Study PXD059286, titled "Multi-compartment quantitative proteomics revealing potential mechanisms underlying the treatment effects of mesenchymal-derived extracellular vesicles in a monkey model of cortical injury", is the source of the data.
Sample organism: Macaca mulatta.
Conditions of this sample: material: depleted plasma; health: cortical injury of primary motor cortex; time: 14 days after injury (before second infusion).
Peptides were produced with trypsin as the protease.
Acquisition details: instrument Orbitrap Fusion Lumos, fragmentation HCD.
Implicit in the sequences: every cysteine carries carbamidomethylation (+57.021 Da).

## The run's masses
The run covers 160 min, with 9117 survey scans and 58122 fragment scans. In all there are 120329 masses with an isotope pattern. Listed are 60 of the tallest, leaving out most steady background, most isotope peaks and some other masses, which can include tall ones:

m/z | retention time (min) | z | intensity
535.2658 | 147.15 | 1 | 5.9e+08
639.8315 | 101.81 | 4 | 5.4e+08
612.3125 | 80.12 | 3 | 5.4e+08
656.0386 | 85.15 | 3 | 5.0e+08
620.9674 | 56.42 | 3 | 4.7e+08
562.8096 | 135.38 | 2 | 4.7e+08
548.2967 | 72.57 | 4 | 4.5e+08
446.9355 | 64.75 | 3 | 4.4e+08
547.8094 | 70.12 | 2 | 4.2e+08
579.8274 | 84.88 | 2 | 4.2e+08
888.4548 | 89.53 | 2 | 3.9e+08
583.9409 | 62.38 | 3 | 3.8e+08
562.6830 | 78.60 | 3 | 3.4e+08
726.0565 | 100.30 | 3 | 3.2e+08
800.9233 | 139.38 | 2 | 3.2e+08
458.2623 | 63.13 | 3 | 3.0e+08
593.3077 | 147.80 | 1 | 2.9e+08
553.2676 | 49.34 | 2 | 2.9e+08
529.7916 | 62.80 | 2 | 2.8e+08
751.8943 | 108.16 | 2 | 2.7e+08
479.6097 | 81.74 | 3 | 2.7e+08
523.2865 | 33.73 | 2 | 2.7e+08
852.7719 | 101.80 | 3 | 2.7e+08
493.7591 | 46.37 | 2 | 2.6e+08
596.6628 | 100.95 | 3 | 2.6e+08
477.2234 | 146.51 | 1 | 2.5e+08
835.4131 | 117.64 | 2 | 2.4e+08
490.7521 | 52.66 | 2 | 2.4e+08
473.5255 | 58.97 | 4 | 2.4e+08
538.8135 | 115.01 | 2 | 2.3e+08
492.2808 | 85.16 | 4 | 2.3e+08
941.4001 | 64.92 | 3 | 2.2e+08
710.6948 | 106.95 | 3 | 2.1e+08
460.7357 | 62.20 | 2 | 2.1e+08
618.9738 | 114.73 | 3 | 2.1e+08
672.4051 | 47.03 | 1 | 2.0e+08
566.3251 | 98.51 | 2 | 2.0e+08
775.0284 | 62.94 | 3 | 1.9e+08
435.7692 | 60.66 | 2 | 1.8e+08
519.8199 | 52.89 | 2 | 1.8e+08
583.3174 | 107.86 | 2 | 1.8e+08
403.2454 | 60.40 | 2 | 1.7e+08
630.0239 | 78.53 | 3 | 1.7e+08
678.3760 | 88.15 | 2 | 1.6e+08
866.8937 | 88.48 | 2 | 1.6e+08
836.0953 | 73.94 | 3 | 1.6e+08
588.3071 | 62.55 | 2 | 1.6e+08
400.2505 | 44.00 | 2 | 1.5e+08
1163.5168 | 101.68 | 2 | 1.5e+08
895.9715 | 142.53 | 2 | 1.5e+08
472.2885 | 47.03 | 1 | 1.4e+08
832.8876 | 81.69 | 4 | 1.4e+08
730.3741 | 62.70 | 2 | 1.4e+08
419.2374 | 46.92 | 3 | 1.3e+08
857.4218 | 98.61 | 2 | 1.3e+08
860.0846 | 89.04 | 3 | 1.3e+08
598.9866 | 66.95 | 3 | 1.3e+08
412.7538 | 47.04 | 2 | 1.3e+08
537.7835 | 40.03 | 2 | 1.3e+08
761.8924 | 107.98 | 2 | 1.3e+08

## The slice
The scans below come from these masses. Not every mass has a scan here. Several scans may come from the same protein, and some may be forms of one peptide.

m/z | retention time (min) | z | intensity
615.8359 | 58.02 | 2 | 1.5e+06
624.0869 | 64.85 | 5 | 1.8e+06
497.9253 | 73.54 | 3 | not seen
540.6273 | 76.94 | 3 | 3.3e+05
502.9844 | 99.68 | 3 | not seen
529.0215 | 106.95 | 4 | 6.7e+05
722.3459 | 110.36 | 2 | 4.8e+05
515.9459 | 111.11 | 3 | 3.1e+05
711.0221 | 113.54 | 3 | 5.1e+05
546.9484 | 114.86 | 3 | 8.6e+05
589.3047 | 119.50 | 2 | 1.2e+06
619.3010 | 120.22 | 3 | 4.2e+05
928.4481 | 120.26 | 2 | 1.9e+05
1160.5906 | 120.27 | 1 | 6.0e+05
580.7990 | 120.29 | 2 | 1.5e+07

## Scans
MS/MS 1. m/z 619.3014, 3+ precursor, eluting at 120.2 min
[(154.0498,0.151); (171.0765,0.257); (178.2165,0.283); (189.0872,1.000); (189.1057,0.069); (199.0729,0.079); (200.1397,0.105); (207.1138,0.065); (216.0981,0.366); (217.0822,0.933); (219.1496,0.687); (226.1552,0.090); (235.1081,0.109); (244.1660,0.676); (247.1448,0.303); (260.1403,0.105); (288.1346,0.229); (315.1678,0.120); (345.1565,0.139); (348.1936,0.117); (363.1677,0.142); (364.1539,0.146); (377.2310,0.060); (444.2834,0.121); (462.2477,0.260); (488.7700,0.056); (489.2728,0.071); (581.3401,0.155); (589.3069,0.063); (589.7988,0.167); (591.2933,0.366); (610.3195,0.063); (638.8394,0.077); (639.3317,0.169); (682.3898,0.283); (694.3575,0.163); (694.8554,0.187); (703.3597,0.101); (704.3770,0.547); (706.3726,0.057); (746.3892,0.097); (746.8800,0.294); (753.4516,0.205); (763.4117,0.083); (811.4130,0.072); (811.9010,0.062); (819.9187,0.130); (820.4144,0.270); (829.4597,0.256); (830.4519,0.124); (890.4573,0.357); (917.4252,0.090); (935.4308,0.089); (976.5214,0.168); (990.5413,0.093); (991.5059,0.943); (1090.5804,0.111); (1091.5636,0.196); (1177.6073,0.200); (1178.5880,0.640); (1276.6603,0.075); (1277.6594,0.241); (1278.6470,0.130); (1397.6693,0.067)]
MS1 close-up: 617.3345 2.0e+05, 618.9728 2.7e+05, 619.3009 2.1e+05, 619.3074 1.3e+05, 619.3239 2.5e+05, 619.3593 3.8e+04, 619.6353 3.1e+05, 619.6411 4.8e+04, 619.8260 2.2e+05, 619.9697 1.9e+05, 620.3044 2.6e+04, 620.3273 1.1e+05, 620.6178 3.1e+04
Fragment annotation:
244.1660: y(2)
444.2834: y(4)
581.3401: y(5)
682.3898: y(6)
829.4597: y(7)
976.5214: y(8)
488.7700: y(8)^2
1091.5636: y(9)
1178.5880: y(10)
589.7988: y(10)^2
1277.6594: y(11)
639.3317: y(11)^2
703.3597: y(12)^2
746.8800: y(13)^2
820.4144: y(14)^2
217.0822: b(2)
364.1539: b(3)
226.1552: y(2)-H2O
694.3575: y(12)-H2O^2
694.8554: y(12)-NH3^2
811.4130: y(14)-H2O^2
811.9010: y(14)-NH3^2
199.0729: b(2)-H2O
189.0872: a(2)
207.1138: int(FS-CO)
216.0981: int(SQ)
235.1081: int(FS)
315.1678: int(SQV)
345.1565: int(FSQ-H2O)
363.1677: int(FSQ)
Sequence: SEFSQVSN(deam)FFTHSLPK
Estimated confidence: 0.98
Close rivals: none found

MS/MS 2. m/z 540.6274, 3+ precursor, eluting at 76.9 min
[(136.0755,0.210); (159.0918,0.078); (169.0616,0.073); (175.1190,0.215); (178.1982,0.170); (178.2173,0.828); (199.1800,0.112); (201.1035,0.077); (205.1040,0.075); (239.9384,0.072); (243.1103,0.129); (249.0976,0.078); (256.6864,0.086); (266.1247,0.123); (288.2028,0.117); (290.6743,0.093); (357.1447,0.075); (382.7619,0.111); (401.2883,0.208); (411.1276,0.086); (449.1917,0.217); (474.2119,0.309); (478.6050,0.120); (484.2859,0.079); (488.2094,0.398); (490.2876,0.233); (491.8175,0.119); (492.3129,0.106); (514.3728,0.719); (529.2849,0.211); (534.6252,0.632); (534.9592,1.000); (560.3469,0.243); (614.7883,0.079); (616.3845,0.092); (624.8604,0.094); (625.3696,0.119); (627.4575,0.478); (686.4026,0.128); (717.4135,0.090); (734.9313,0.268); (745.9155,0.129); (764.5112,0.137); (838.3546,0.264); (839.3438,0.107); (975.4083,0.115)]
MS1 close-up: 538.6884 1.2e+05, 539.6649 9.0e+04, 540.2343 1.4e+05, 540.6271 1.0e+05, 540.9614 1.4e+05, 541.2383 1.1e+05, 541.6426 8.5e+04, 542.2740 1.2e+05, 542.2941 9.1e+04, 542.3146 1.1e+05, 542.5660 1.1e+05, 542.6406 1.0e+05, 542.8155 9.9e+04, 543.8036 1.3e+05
Fragment annotation:
175.1190: y(1)
288.2028: y(2)
401.2883: y(3)
514.3728: y(4)
627.4575: y(5)
764.5112: y(6)
382.7619: y(6)^2
491.8175: y(8)^2
560.3469: y(9)^2
624.8604: y(10)^2
717.4135: y(12)^2
478.6050: y(12)^3
745.9155: y(13)^2
169.0616: b(2)-H2O
838.3546: b(8)-H2O
839.3438: b(8)-NH3
975.4083: b(9)-H2O
488.2094: b(9)-H2O^2
534.6252: prec-H2O^3
534.9592: prec-NH3^3
243.1103: int(GGQ)
Sequence: EGGQEHFAHLLILR
Estimated confidence: 0.99
Close rivals: none found

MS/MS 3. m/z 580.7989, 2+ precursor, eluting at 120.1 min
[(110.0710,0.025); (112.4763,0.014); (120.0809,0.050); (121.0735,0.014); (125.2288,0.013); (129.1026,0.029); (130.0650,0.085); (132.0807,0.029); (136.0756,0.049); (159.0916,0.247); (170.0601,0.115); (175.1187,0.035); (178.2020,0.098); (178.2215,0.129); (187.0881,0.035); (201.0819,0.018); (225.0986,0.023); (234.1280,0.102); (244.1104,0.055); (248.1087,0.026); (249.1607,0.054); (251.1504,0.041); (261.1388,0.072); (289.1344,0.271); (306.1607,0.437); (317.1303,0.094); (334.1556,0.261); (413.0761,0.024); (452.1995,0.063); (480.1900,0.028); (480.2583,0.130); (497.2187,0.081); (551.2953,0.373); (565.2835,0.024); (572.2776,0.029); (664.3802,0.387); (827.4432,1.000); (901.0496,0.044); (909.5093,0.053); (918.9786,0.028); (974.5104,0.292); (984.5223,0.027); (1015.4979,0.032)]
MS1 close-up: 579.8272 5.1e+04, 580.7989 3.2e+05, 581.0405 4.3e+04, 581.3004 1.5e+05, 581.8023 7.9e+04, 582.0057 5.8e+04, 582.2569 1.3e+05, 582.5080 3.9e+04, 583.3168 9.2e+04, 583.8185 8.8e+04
Fragment annotation:
175.1187: y(1)
480.2583: y(4)
551.2953: y(5)
664.3802: y(6)
827.4432: y(7)
974.5104: y(8)
334.1556: b(2)
497.2187: b(3)
306.1607: a(2)
120.0809: imm(F)
136.0756: imm(Y)
159.0916: imm(W)
Sequence: WFYIASAFR
Estimated confidence: 0.99
Close rivals: none found

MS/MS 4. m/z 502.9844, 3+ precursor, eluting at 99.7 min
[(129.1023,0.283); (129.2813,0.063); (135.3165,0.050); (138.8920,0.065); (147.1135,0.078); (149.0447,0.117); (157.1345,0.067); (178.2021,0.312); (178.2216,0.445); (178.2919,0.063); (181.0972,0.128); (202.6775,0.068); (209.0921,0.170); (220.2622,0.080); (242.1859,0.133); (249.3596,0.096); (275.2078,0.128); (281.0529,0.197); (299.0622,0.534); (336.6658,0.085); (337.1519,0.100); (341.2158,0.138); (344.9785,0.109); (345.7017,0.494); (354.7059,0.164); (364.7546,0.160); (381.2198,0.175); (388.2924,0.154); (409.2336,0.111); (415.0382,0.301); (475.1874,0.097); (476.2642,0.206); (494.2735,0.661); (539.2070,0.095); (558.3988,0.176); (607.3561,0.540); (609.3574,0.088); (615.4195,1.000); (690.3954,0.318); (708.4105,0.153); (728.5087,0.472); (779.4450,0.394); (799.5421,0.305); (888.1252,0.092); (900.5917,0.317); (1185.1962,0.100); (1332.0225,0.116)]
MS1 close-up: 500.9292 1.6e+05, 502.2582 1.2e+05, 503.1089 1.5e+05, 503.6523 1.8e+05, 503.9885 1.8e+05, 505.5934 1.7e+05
Fragment annotation:
147.1135: y(1)
275.2078: y(2)
388.2924: y(3)
558.3988: y(5)
615.4195: y(6)
728.5087: y(7)
364.7546: y(7)^2
799.5421: y(8)
900.5917: y(9)
494.2735: b(5)
607.3561: b(6)
708.4105: b(7)
354.7059: b(7)^2
779.4450: b(8)
129.1023: y(1)-H2O
476.2642: b(5)-H2O
690.3954: b(7)-H2O
345.7017: b(7)-H2O^2
381.2198: b(8)-H2O^2
242.1859: int(LK)
Sequence: HGVTVLTALGGILKK
Estimated confidence: 0.85
Close rivals: HGTVVLTALGGILKK, 0.10

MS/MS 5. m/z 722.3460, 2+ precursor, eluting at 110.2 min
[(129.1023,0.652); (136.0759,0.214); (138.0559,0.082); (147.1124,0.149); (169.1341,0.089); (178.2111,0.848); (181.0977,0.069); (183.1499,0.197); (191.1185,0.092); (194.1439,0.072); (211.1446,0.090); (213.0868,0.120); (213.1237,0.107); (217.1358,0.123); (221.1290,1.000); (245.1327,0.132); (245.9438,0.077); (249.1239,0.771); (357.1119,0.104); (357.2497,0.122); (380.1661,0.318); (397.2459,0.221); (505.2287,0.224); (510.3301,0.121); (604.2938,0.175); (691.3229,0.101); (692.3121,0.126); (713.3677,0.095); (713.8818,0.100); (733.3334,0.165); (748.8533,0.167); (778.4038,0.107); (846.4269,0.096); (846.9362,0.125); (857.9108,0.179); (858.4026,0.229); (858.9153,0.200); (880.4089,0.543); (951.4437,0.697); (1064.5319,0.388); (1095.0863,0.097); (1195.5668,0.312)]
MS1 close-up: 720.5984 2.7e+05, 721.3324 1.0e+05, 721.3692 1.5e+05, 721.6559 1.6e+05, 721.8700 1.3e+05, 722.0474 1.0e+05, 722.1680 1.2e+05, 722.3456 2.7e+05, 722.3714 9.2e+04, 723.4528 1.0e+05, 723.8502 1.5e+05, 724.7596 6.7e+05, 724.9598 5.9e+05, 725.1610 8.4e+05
Fragment annotation:
147.1124: y(1)
505.2287: y(4)
604.2938: y(5)
733.3334: y(6)
880.4089: y(7)
951.4437: y(8)
1064.5319: y(9)
1195.5668: y(10)
249.1239: b(2)
380.1661: b(3)
129.1023: y(1)-H2O
221.1290: a(2)
217.1358: int(ML-CO)
245.1327: int(ML)
Sequence: TFMLAFEVNDEK
Estimated confidence: 0.99
Close rivals: none found

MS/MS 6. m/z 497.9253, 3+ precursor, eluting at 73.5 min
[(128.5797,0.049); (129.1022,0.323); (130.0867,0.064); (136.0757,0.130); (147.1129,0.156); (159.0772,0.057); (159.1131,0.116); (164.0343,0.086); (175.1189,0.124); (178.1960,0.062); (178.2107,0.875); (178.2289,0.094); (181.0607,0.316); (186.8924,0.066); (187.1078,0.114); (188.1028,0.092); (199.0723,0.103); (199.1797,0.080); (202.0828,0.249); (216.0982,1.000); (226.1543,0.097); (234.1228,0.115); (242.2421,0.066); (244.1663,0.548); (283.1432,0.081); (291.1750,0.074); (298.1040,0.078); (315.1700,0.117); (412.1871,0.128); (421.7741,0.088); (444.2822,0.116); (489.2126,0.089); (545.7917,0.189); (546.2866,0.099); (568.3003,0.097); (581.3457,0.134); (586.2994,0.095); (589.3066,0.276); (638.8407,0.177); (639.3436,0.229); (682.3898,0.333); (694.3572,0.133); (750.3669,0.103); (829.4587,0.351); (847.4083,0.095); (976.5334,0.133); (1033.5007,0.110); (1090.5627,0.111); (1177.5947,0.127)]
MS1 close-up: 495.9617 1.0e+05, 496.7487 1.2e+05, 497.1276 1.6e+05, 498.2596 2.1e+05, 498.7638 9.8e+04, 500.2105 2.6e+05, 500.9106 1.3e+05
Relative to scan 1, the neutral mass is about 364.13 Da lighter. Shared peaks include scan 1's y(2), y(4), y(5), y(6), y(7) and y(8).
Fragment annotation:
147.1129: y(1)
244.1663: y(2)
444.2822: y(4)
581.3457: y(5)
291.1750: y(5)^2
682.3898: y(6)
829.4587: y(7)
976.5334: y(8)
1090.5627: y(9)
545.7917: y(9)^2
1177.5947: y(10)
589.3066: y(10)^2
638.8407: y(11)^2
216.0982: b(2)
315.1700: b(3)
129.1022: y(1)-H2O
130.0867: y(1)-NH3
226.1543: y(2)-H2O
694.3572: y(12)-NH3^2
199.0723: b(2)-NH3
188.1028: a(2)
159.1131: int(VS-CO)
187.1078: int(VS)
202.0828: int(SN)
639.3436: y(11)^2+i
Sequence: SQVSNFFTHSLPK
Estimated confidence: 0.99
Close rivals: none found

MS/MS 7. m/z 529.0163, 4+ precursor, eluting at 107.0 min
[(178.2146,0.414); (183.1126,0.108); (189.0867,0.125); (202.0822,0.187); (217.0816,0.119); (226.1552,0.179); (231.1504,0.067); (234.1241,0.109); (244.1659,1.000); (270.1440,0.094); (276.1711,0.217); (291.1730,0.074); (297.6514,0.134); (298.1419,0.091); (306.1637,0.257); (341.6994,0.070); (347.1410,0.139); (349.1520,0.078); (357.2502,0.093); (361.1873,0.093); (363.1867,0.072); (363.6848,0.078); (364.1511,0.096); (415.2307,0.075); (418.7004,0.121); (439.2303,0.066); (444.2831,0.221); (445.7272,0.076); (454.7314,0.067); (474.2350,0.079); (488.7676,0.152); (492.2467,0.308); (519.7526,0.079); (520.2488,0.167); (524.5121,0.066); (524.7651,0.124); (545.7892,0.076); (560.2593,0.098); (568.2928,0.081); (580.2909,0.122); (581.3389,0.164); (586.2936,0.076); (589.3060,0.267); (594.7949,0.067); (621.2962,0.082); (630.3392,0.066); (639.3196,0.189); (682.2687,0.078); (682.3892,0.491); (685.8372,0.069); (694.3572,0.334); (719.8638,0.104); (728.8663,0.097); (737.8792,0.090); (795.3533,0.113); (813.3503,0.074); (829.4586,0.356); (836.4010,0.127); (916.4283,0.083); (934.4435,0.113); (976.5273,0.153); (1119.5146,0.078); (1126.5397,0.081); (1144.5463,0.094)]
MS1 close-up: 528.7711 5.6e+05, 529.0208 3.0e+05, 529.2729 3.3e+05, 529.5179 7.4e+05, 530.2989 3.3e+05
Against scan 6, this peptide measures about 621.28 Da heavier. Shared peaks include that scan's y(4), y(5), y(5)^2, y(6), y(7), y(8), y(9)^2 and y(10)^2.
Fragment annotation:
244.1659: y(2)
357.2502: y(3)
444.2831: y(4)
581.3389: y(5)
291.1730: y(5)^2
682.3892: y(6)
341.6994: y(6)^2
829.4586: y(7)
415.2307: y(7)^2
976.5273: y(8)
488.7676: y(8)^2
545.7892: y(9)^2
589.3060: y(10)^2
694.3572: y(12)^2
737.8792: y(13)^2
276.1711: b(2)
492.2467: b(4)
639.3196: b(5)
226.1552: y(2)-H2O
685.8372: y(12)-NH3^2
728.8663: y(13)-H2O^2
474.2350: b(4)-H2O
1119.5146: b(10)-H2O
560.2593: b(10)-H2O^2
524.5121: prec-H2O^4
524.7651: prec-NH3^4
189.0867: int(SE-CO)
202.0822: int(SN)
217.0816: int(SE)
298.1419: int(SQ(-nh3)V)
349.1520: int(SNF)
364.1511: int(SEF)
439.2303: int(THSL)
Sequence: FKSEFSQ(-nh3)VSNFFTHSLPK
Estimated confidence: 0.65
Close rivals: none found

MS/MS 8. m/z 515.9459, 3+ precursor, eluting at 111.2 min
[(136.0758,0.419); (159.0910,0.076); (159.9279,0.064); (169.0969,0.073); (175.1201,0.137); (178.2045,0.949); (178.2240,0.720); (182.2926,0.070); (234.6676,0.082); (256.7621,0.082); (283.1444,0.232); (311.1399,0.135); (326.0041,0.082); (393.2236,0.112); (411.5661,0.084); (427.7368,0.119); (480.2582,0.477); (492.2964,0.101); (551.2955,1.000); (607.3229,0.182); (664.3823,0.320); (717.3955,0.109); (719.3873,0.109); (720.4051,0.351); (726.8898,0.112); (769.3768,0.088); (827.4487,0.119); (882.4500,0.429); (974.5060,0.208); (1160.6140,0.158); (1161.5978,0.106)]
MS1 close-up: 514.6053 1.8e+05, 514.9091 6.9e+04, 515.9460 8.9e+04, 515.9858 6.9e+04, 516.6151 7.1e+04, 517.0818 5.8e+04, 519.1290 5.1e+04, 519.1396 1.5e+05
Against scan 3, the neutral mass is about 385.23 Da heavier. The peaks in common include that scan's y(1), y(4), y(5), y(6), y(7) and y(8). Shifted by that mass: scan 3's b(2) to 719.3873 (b(6) here), b(3) to 882.4500 (b(7) here).
Fragment annotation:
175.1201: y(1)
393.2236: y(3)
480.2582: y(4)
551.2955: y(5)
664.3823: y(6)
827.4487: y(7)
974.5060: y(8)
719.3873: b(6)
882.4500: b(7)
283.1444: int(FY-CO)
311.1399: int(FY)
136.0758: imm(Y)
159.0910: imm(W)
Sequence: ISGKWFYIASAFR
Estimated confidence: 0.99
Close rivals: none found

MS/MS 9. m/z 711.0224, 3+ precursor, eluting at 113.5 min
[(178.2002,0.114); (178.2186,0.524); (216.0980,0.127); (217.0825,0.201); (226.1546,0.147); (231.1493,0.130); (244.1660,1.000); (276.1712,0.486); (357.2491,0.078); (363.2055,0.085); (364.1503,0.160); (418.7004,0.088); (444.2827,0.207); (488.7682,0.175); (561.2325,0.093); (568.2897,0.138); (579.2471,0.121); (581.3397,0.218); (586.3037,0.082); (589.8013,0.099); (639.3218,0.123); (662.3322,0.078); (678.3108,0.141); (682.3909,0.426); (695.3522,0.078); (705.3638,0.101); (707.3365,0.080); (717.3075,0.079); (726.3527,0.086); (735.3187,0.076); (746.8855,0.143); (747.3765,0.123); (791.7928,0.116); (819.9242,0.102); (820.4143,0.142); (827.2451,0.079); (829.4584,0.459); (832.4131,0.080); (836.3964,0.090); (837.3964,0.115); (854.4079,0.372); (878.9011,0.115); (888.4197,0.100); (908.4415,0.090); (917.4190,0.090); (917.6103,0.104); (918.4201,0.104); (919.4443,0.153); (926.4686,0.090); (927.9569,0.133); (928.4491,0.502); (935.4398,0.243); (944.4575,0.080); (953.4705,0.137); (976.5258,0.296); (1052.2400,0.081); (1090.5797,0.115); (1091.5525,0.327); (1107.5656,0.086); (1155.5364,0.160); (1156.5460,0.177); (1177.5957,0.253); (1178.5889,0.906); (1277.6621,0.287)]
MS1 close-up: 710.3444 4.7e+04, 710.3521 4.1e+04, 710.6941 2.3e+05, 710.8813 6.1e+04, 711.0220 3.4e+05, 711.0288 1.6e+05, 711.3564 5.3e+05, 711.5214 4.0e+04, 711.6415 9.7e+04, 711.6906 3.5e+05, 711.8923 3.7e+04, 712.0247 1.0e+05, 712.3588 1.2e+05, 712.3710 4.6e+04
Relative to scan 1, the neutral mass is about 275.16 Da heavier. The peaks in common include that scan's y(8), y(8)^2, y(9), y(10), y(10)^2, y(11), y(13)^2 and y(14)^2. Shifted by that mass: that scan's b(3) to 639.3218 (b(5) here).
Fragment annotation:
244.1660: y(2)
357.2491: y(3)
444.2827: y(4)
581.3397: y(5)
682.3909: y(6)
829.4584: y(7)
976.5258: y(8)
488.7682: y(8)^2
1091.5525: y(9)
1178.5889: y(10)
589.8013: y(10)^2
1277.6621: y(11)
746.8855: y(13)^2
820.4143: y(14)^2
928.4491: y(16)^2
276.1712: b(2)
363.2055: b(3)
639.3218: b(5)
726.3527: b(6)
854.4079: b(7)
953.4705: b(8)
1155.5364: b(10)
944.4575: b(16)^2
226.1546: y(2)-H2O
919.4443: y(16)-H2O^2
836.3964: b(7)-H2O
418.7004: b(7)-H2O^2
878.9011: b(15)-H2O^2
935.4398: b(16)-H2O^2
216.0980: int(SQ)
217.0825: int(SE)
364.1503: int(SEF)
1156.5460: b(10)+i
Sequence: FKSEFSQVSN(deam)FFTHSLPK
Estimated confidence: 0.99
Close rivals: none found

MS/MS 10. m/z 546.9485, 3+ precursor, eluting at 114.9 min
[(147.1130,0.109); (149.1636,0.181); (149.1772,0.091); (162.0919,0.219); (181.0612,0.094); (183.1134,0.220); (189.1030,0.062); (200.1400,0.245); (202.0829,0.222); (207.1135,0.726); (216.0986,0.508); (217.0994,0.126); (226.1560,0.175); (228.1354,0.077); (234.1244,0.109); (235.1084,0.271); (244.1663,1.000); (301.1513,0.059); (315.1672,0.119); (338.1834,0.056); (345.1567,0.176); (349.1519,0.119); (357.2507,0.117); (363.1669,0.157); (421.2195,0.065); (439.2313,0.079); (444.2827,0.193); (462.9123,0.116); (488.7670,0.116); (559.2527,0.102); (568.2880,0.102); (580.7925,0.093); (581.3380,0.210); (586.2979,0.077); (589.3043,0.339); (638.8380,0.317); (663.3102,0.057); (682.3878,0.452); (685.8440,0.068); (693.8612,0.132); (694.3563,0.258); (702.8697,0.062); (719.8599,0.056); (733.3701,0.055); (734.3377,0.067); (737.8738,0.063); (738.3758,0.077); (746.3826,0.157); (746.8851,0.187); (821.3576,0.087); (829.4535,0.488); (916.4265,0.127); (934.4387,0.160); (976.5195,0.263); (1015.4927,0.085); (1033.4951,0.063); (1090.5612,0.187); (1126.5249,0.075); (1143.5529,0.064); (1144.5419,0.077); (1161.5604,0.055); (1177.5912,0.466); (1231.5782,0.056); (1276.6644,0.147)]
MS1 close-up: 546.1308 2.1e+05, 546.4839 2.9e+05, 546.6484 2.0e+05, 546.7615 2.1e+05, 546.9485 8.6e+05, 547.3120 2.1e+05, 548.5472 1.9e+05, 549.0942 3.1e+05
Against scan 6, the neutral mass is about 147.07 Da heavier. Recurring here: scan 6's y(5), y(6), y(7), y(8), y(9), y(10), y(10)^2 and y(11)^2. Shifted by that mass: that scan's b(2) to 363.1669 (b(3) here).
Fragment annotation:
147.1130: y(1)
244.1663: y(2)
357.2507: y(3)
444.2827: y(4)
581.3380: y(5)
682.3878: y(6)
829.4535: y(7)
976.5195: y(8)
488.7670: y(8)^2
1090.5612: y(9)
1177.5912: y(10)
589.3043: y(10)^2
1276.6644: y(11)
638.8380: y(11)^2
702.8697: y(12)^2
746.3826: y(13)^2
235.1084: b(2)
363.1669: b(3)
663.3102: b(6)
226.1560: y(2)-H2O
580.7925: y(10)-NH3^2
693.8612: y(12)-H2O^2
694.3563: y(12)-NH3^2
217.0994: b(2)-H2O
345.1567: b(3)-H2O
207.1135: a(2)
200.1400: int(QV-CO)
202.0829: int(SN)
216.0986: int(SQ)
228.1354: int(QV)
301.1513: int(VSN)
315.1672: int(SQV)
338.1834: int(HSL)
349.1519: int(SNF)
439.2313: int(THSL)
746.8851: y(13)^2+i
Sequence: FSQVSNFFTHSLPK
Estimated confidence: 0.99
Close rivals: none found

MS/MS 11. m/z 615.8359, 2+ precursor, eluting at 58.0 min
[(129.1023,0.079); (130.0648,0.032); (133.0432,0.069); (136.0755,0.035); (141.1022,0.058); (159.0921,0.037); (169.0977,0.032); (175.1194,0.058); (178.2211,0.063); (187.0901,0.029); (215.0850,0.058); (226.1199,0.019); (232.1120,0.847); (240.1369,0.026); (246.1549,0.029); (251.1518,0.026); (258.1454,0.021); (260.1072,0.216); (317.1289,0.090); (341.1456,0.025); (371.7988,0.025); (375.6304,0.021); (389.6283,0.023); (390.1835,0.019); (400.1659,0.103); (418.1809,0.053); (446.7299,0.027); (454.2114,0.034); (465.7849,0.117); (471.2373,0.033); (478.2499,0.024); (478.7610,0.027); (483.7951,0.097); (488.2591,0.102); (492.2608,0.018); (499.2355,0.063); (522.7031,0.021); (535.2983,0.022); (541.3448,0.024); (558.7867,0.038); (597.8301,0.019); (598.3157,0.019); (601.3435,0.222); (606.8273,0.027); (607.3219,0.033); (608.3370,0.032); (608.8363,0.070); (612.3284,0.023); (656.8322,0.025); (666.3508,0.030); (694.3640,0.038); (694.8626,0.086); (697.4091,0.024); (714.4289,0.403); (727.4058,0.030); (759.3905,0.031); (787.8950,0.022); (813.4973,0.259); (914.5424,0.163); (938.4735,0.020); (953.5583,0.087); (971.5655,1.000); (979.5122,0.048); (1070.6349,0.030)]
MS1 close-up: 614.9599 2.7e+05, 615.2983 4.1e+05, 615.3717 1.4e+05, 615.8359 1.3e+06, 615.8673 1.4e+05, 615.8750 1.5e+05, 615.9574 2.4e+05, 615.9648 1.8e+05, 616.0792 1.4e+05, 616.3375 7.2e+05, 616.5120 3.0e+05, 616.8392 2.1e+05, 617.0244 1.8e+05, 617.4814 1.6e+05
Fragment annotation:
175.1194: y(1)
246.1549: y(2)
488.2591: y(4)
601.3435: y(5)
714.4289: y(6)
813.4973: y(7)
914.5424: y(8)
971.5655: y(9)
1070.6349: y(10)
260.1072: b(2)
317.1289: b(3)
418.1809: b(4)
471.2373: y(4)-NH3
953.5583: y(9)-H2O
400.1659: b(4)-H2O
499.2355: b(5)-H2O
133.0432: a(1)
232.1120: a(2)
390.1835: a(4)
606.8273: prec-H2O^2
607.3219: prec-NH3^2
240.1369: int(VGT-H2O)
258.1454: int(VGT)
Sequence: CVGTVILNQAR
Estimated confidence: 0.99
Close rivals: none found

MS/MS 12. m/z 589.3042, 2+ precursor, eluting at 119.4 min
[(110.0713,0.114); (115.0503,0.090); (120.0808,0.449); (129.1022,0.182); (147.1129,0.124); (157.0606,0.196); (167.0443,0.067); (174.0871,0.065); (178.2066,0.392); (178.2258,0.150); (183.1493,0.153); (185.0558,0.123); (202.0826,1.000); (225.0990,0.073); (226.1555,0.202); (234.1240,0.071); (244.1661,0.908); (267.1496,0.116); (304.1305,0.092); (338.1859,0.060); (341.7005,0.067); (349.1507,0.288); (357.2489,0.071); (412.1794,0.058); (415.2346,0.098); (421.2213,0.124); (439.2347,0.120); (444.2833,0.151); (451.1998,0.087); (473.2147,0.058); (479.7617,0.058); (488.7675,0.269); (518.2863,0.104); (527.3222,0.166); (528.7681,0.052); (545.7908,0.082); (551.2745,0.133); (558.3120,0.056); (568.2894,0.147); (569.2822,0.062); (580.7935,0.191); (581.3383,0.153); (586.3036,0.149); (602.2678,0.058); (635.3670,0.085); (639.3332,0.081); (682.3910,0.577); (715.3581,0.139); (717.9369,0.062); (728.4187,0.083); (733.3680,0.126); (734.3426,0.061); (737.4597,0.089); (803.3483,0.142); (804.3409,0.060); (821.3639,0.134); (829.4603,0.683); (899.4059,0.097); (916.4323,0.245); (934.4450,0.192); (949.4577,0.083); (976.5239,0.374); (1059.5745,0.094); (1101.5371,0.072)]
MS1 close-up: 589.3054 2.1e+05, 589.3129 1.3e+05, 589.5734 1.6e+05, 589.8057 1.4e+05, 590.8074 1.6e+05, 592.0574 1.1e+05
Against scan 6, this peptide measures about 314.16 Da lighter. Recurring here: scan 6's y(1), y(2), y(4), y(5), y(6), y(7), y(8) and y(9)^2.
Fragment annotation:
147.1129: y(1)
244.1661: y(2)
357.2489: y(3)
444.2833: y(4)
581.3383: y(5)
682.3910: y(6)
341.7005: y(6)^2
829.4603: y(7)
415.2346: y(7)^2
976.5239: y(8)
488.7675: y(8)^2
545.7908: y(9)^2
202.0826: b(2)
349.1507: b(3)
821.3639: b(7)
934.4450: b(8)
129.1022: y(1)-H2O
226.1555: y(2)-H2O
479.7617: y(8)-H2O^2
185.0558: b(2)-NH3
803.3483: b(7)-H2O
804.3409: b(7)-NH3
916.4323: b(8)-H2O
174.0871: a(2)
580.7935: prec-NH3^2
225.0990: int(HS)
338.1859: int(HSL)
439.2347: int(THSL)
473.2147: int(FTHS)
110.0713: imm(H)
120.0808: imm(F)
Sequence: SNFFTHSLPK
Estimated confidence: 0.99
Close rivals: none found

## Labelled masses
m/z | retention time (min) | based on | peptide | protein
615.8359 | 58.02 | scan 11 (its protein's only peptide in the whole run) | CVGTVILNQAR | CAMP (rests on one peptide)
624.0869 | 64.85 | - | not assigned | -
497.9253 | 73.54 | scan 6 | SQVSNFFTHSLPK | Histidine-rich glycoprotein (G7MJ28)
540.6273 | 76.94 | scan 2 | EGGQEHFAHLLILR | ORM1
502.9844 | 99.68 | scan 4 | HGVTVLTALGGILKK | Myoglobin (F7ARV1)
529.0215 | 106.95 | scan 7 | FKSEFSQ(-nh3)VSNFFTHSLPK (uncertain) | Histidine-rich glycoprotein (G7MJ28), if the peptide is right
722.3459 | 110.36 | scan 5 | TFMLAFEVNDEK | ORM1
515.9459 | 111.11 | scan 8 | ISGKWFYIASAFR | ORM1
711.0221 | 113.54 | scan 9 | FKSEFSQVSN(deam)FFTHSLPK | Histidine-rich glycoprotein (G7MJ28)
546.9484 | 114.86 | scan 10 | FSQVSNFFTHSLPK | Histidine-rich glycoprotein (G7MJ28)
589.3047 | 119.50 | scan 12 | SNFFTHSLPK | Histidine-rich glycoprotein (G7MJ28)
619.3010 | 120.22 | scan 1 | SEFSQVSN(deam)FFTHSLPK | Histidine-rich glycoprotein (G7MJ28)
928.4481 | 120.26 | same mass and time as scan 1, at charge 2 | SEFSQVSN(deam)FFTHSLPK | Histidine-rich glycoprotein (G7MJ28)
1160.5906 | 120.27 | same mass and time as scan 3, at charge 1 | WFYIASAFR | ORM1
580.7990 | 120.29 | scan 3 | WFYIASAFR | ORM1

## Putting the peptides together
- Scans 1, 6, 9, 10 and 12: 5 peptides of Histidine-rich glycoprotein (EGK_11809, G7MJ28). These scans cover residues 503-520 of its 520 residues. Scan 7 may belong here too.
- Scans 2, 3, 5 and 8: 4 peptides of Alpha-1-acid glycoprotein (ORM1, F7H7G9). These scans cover residues 39-51, 110-123 and 127-138 of its 205 residues.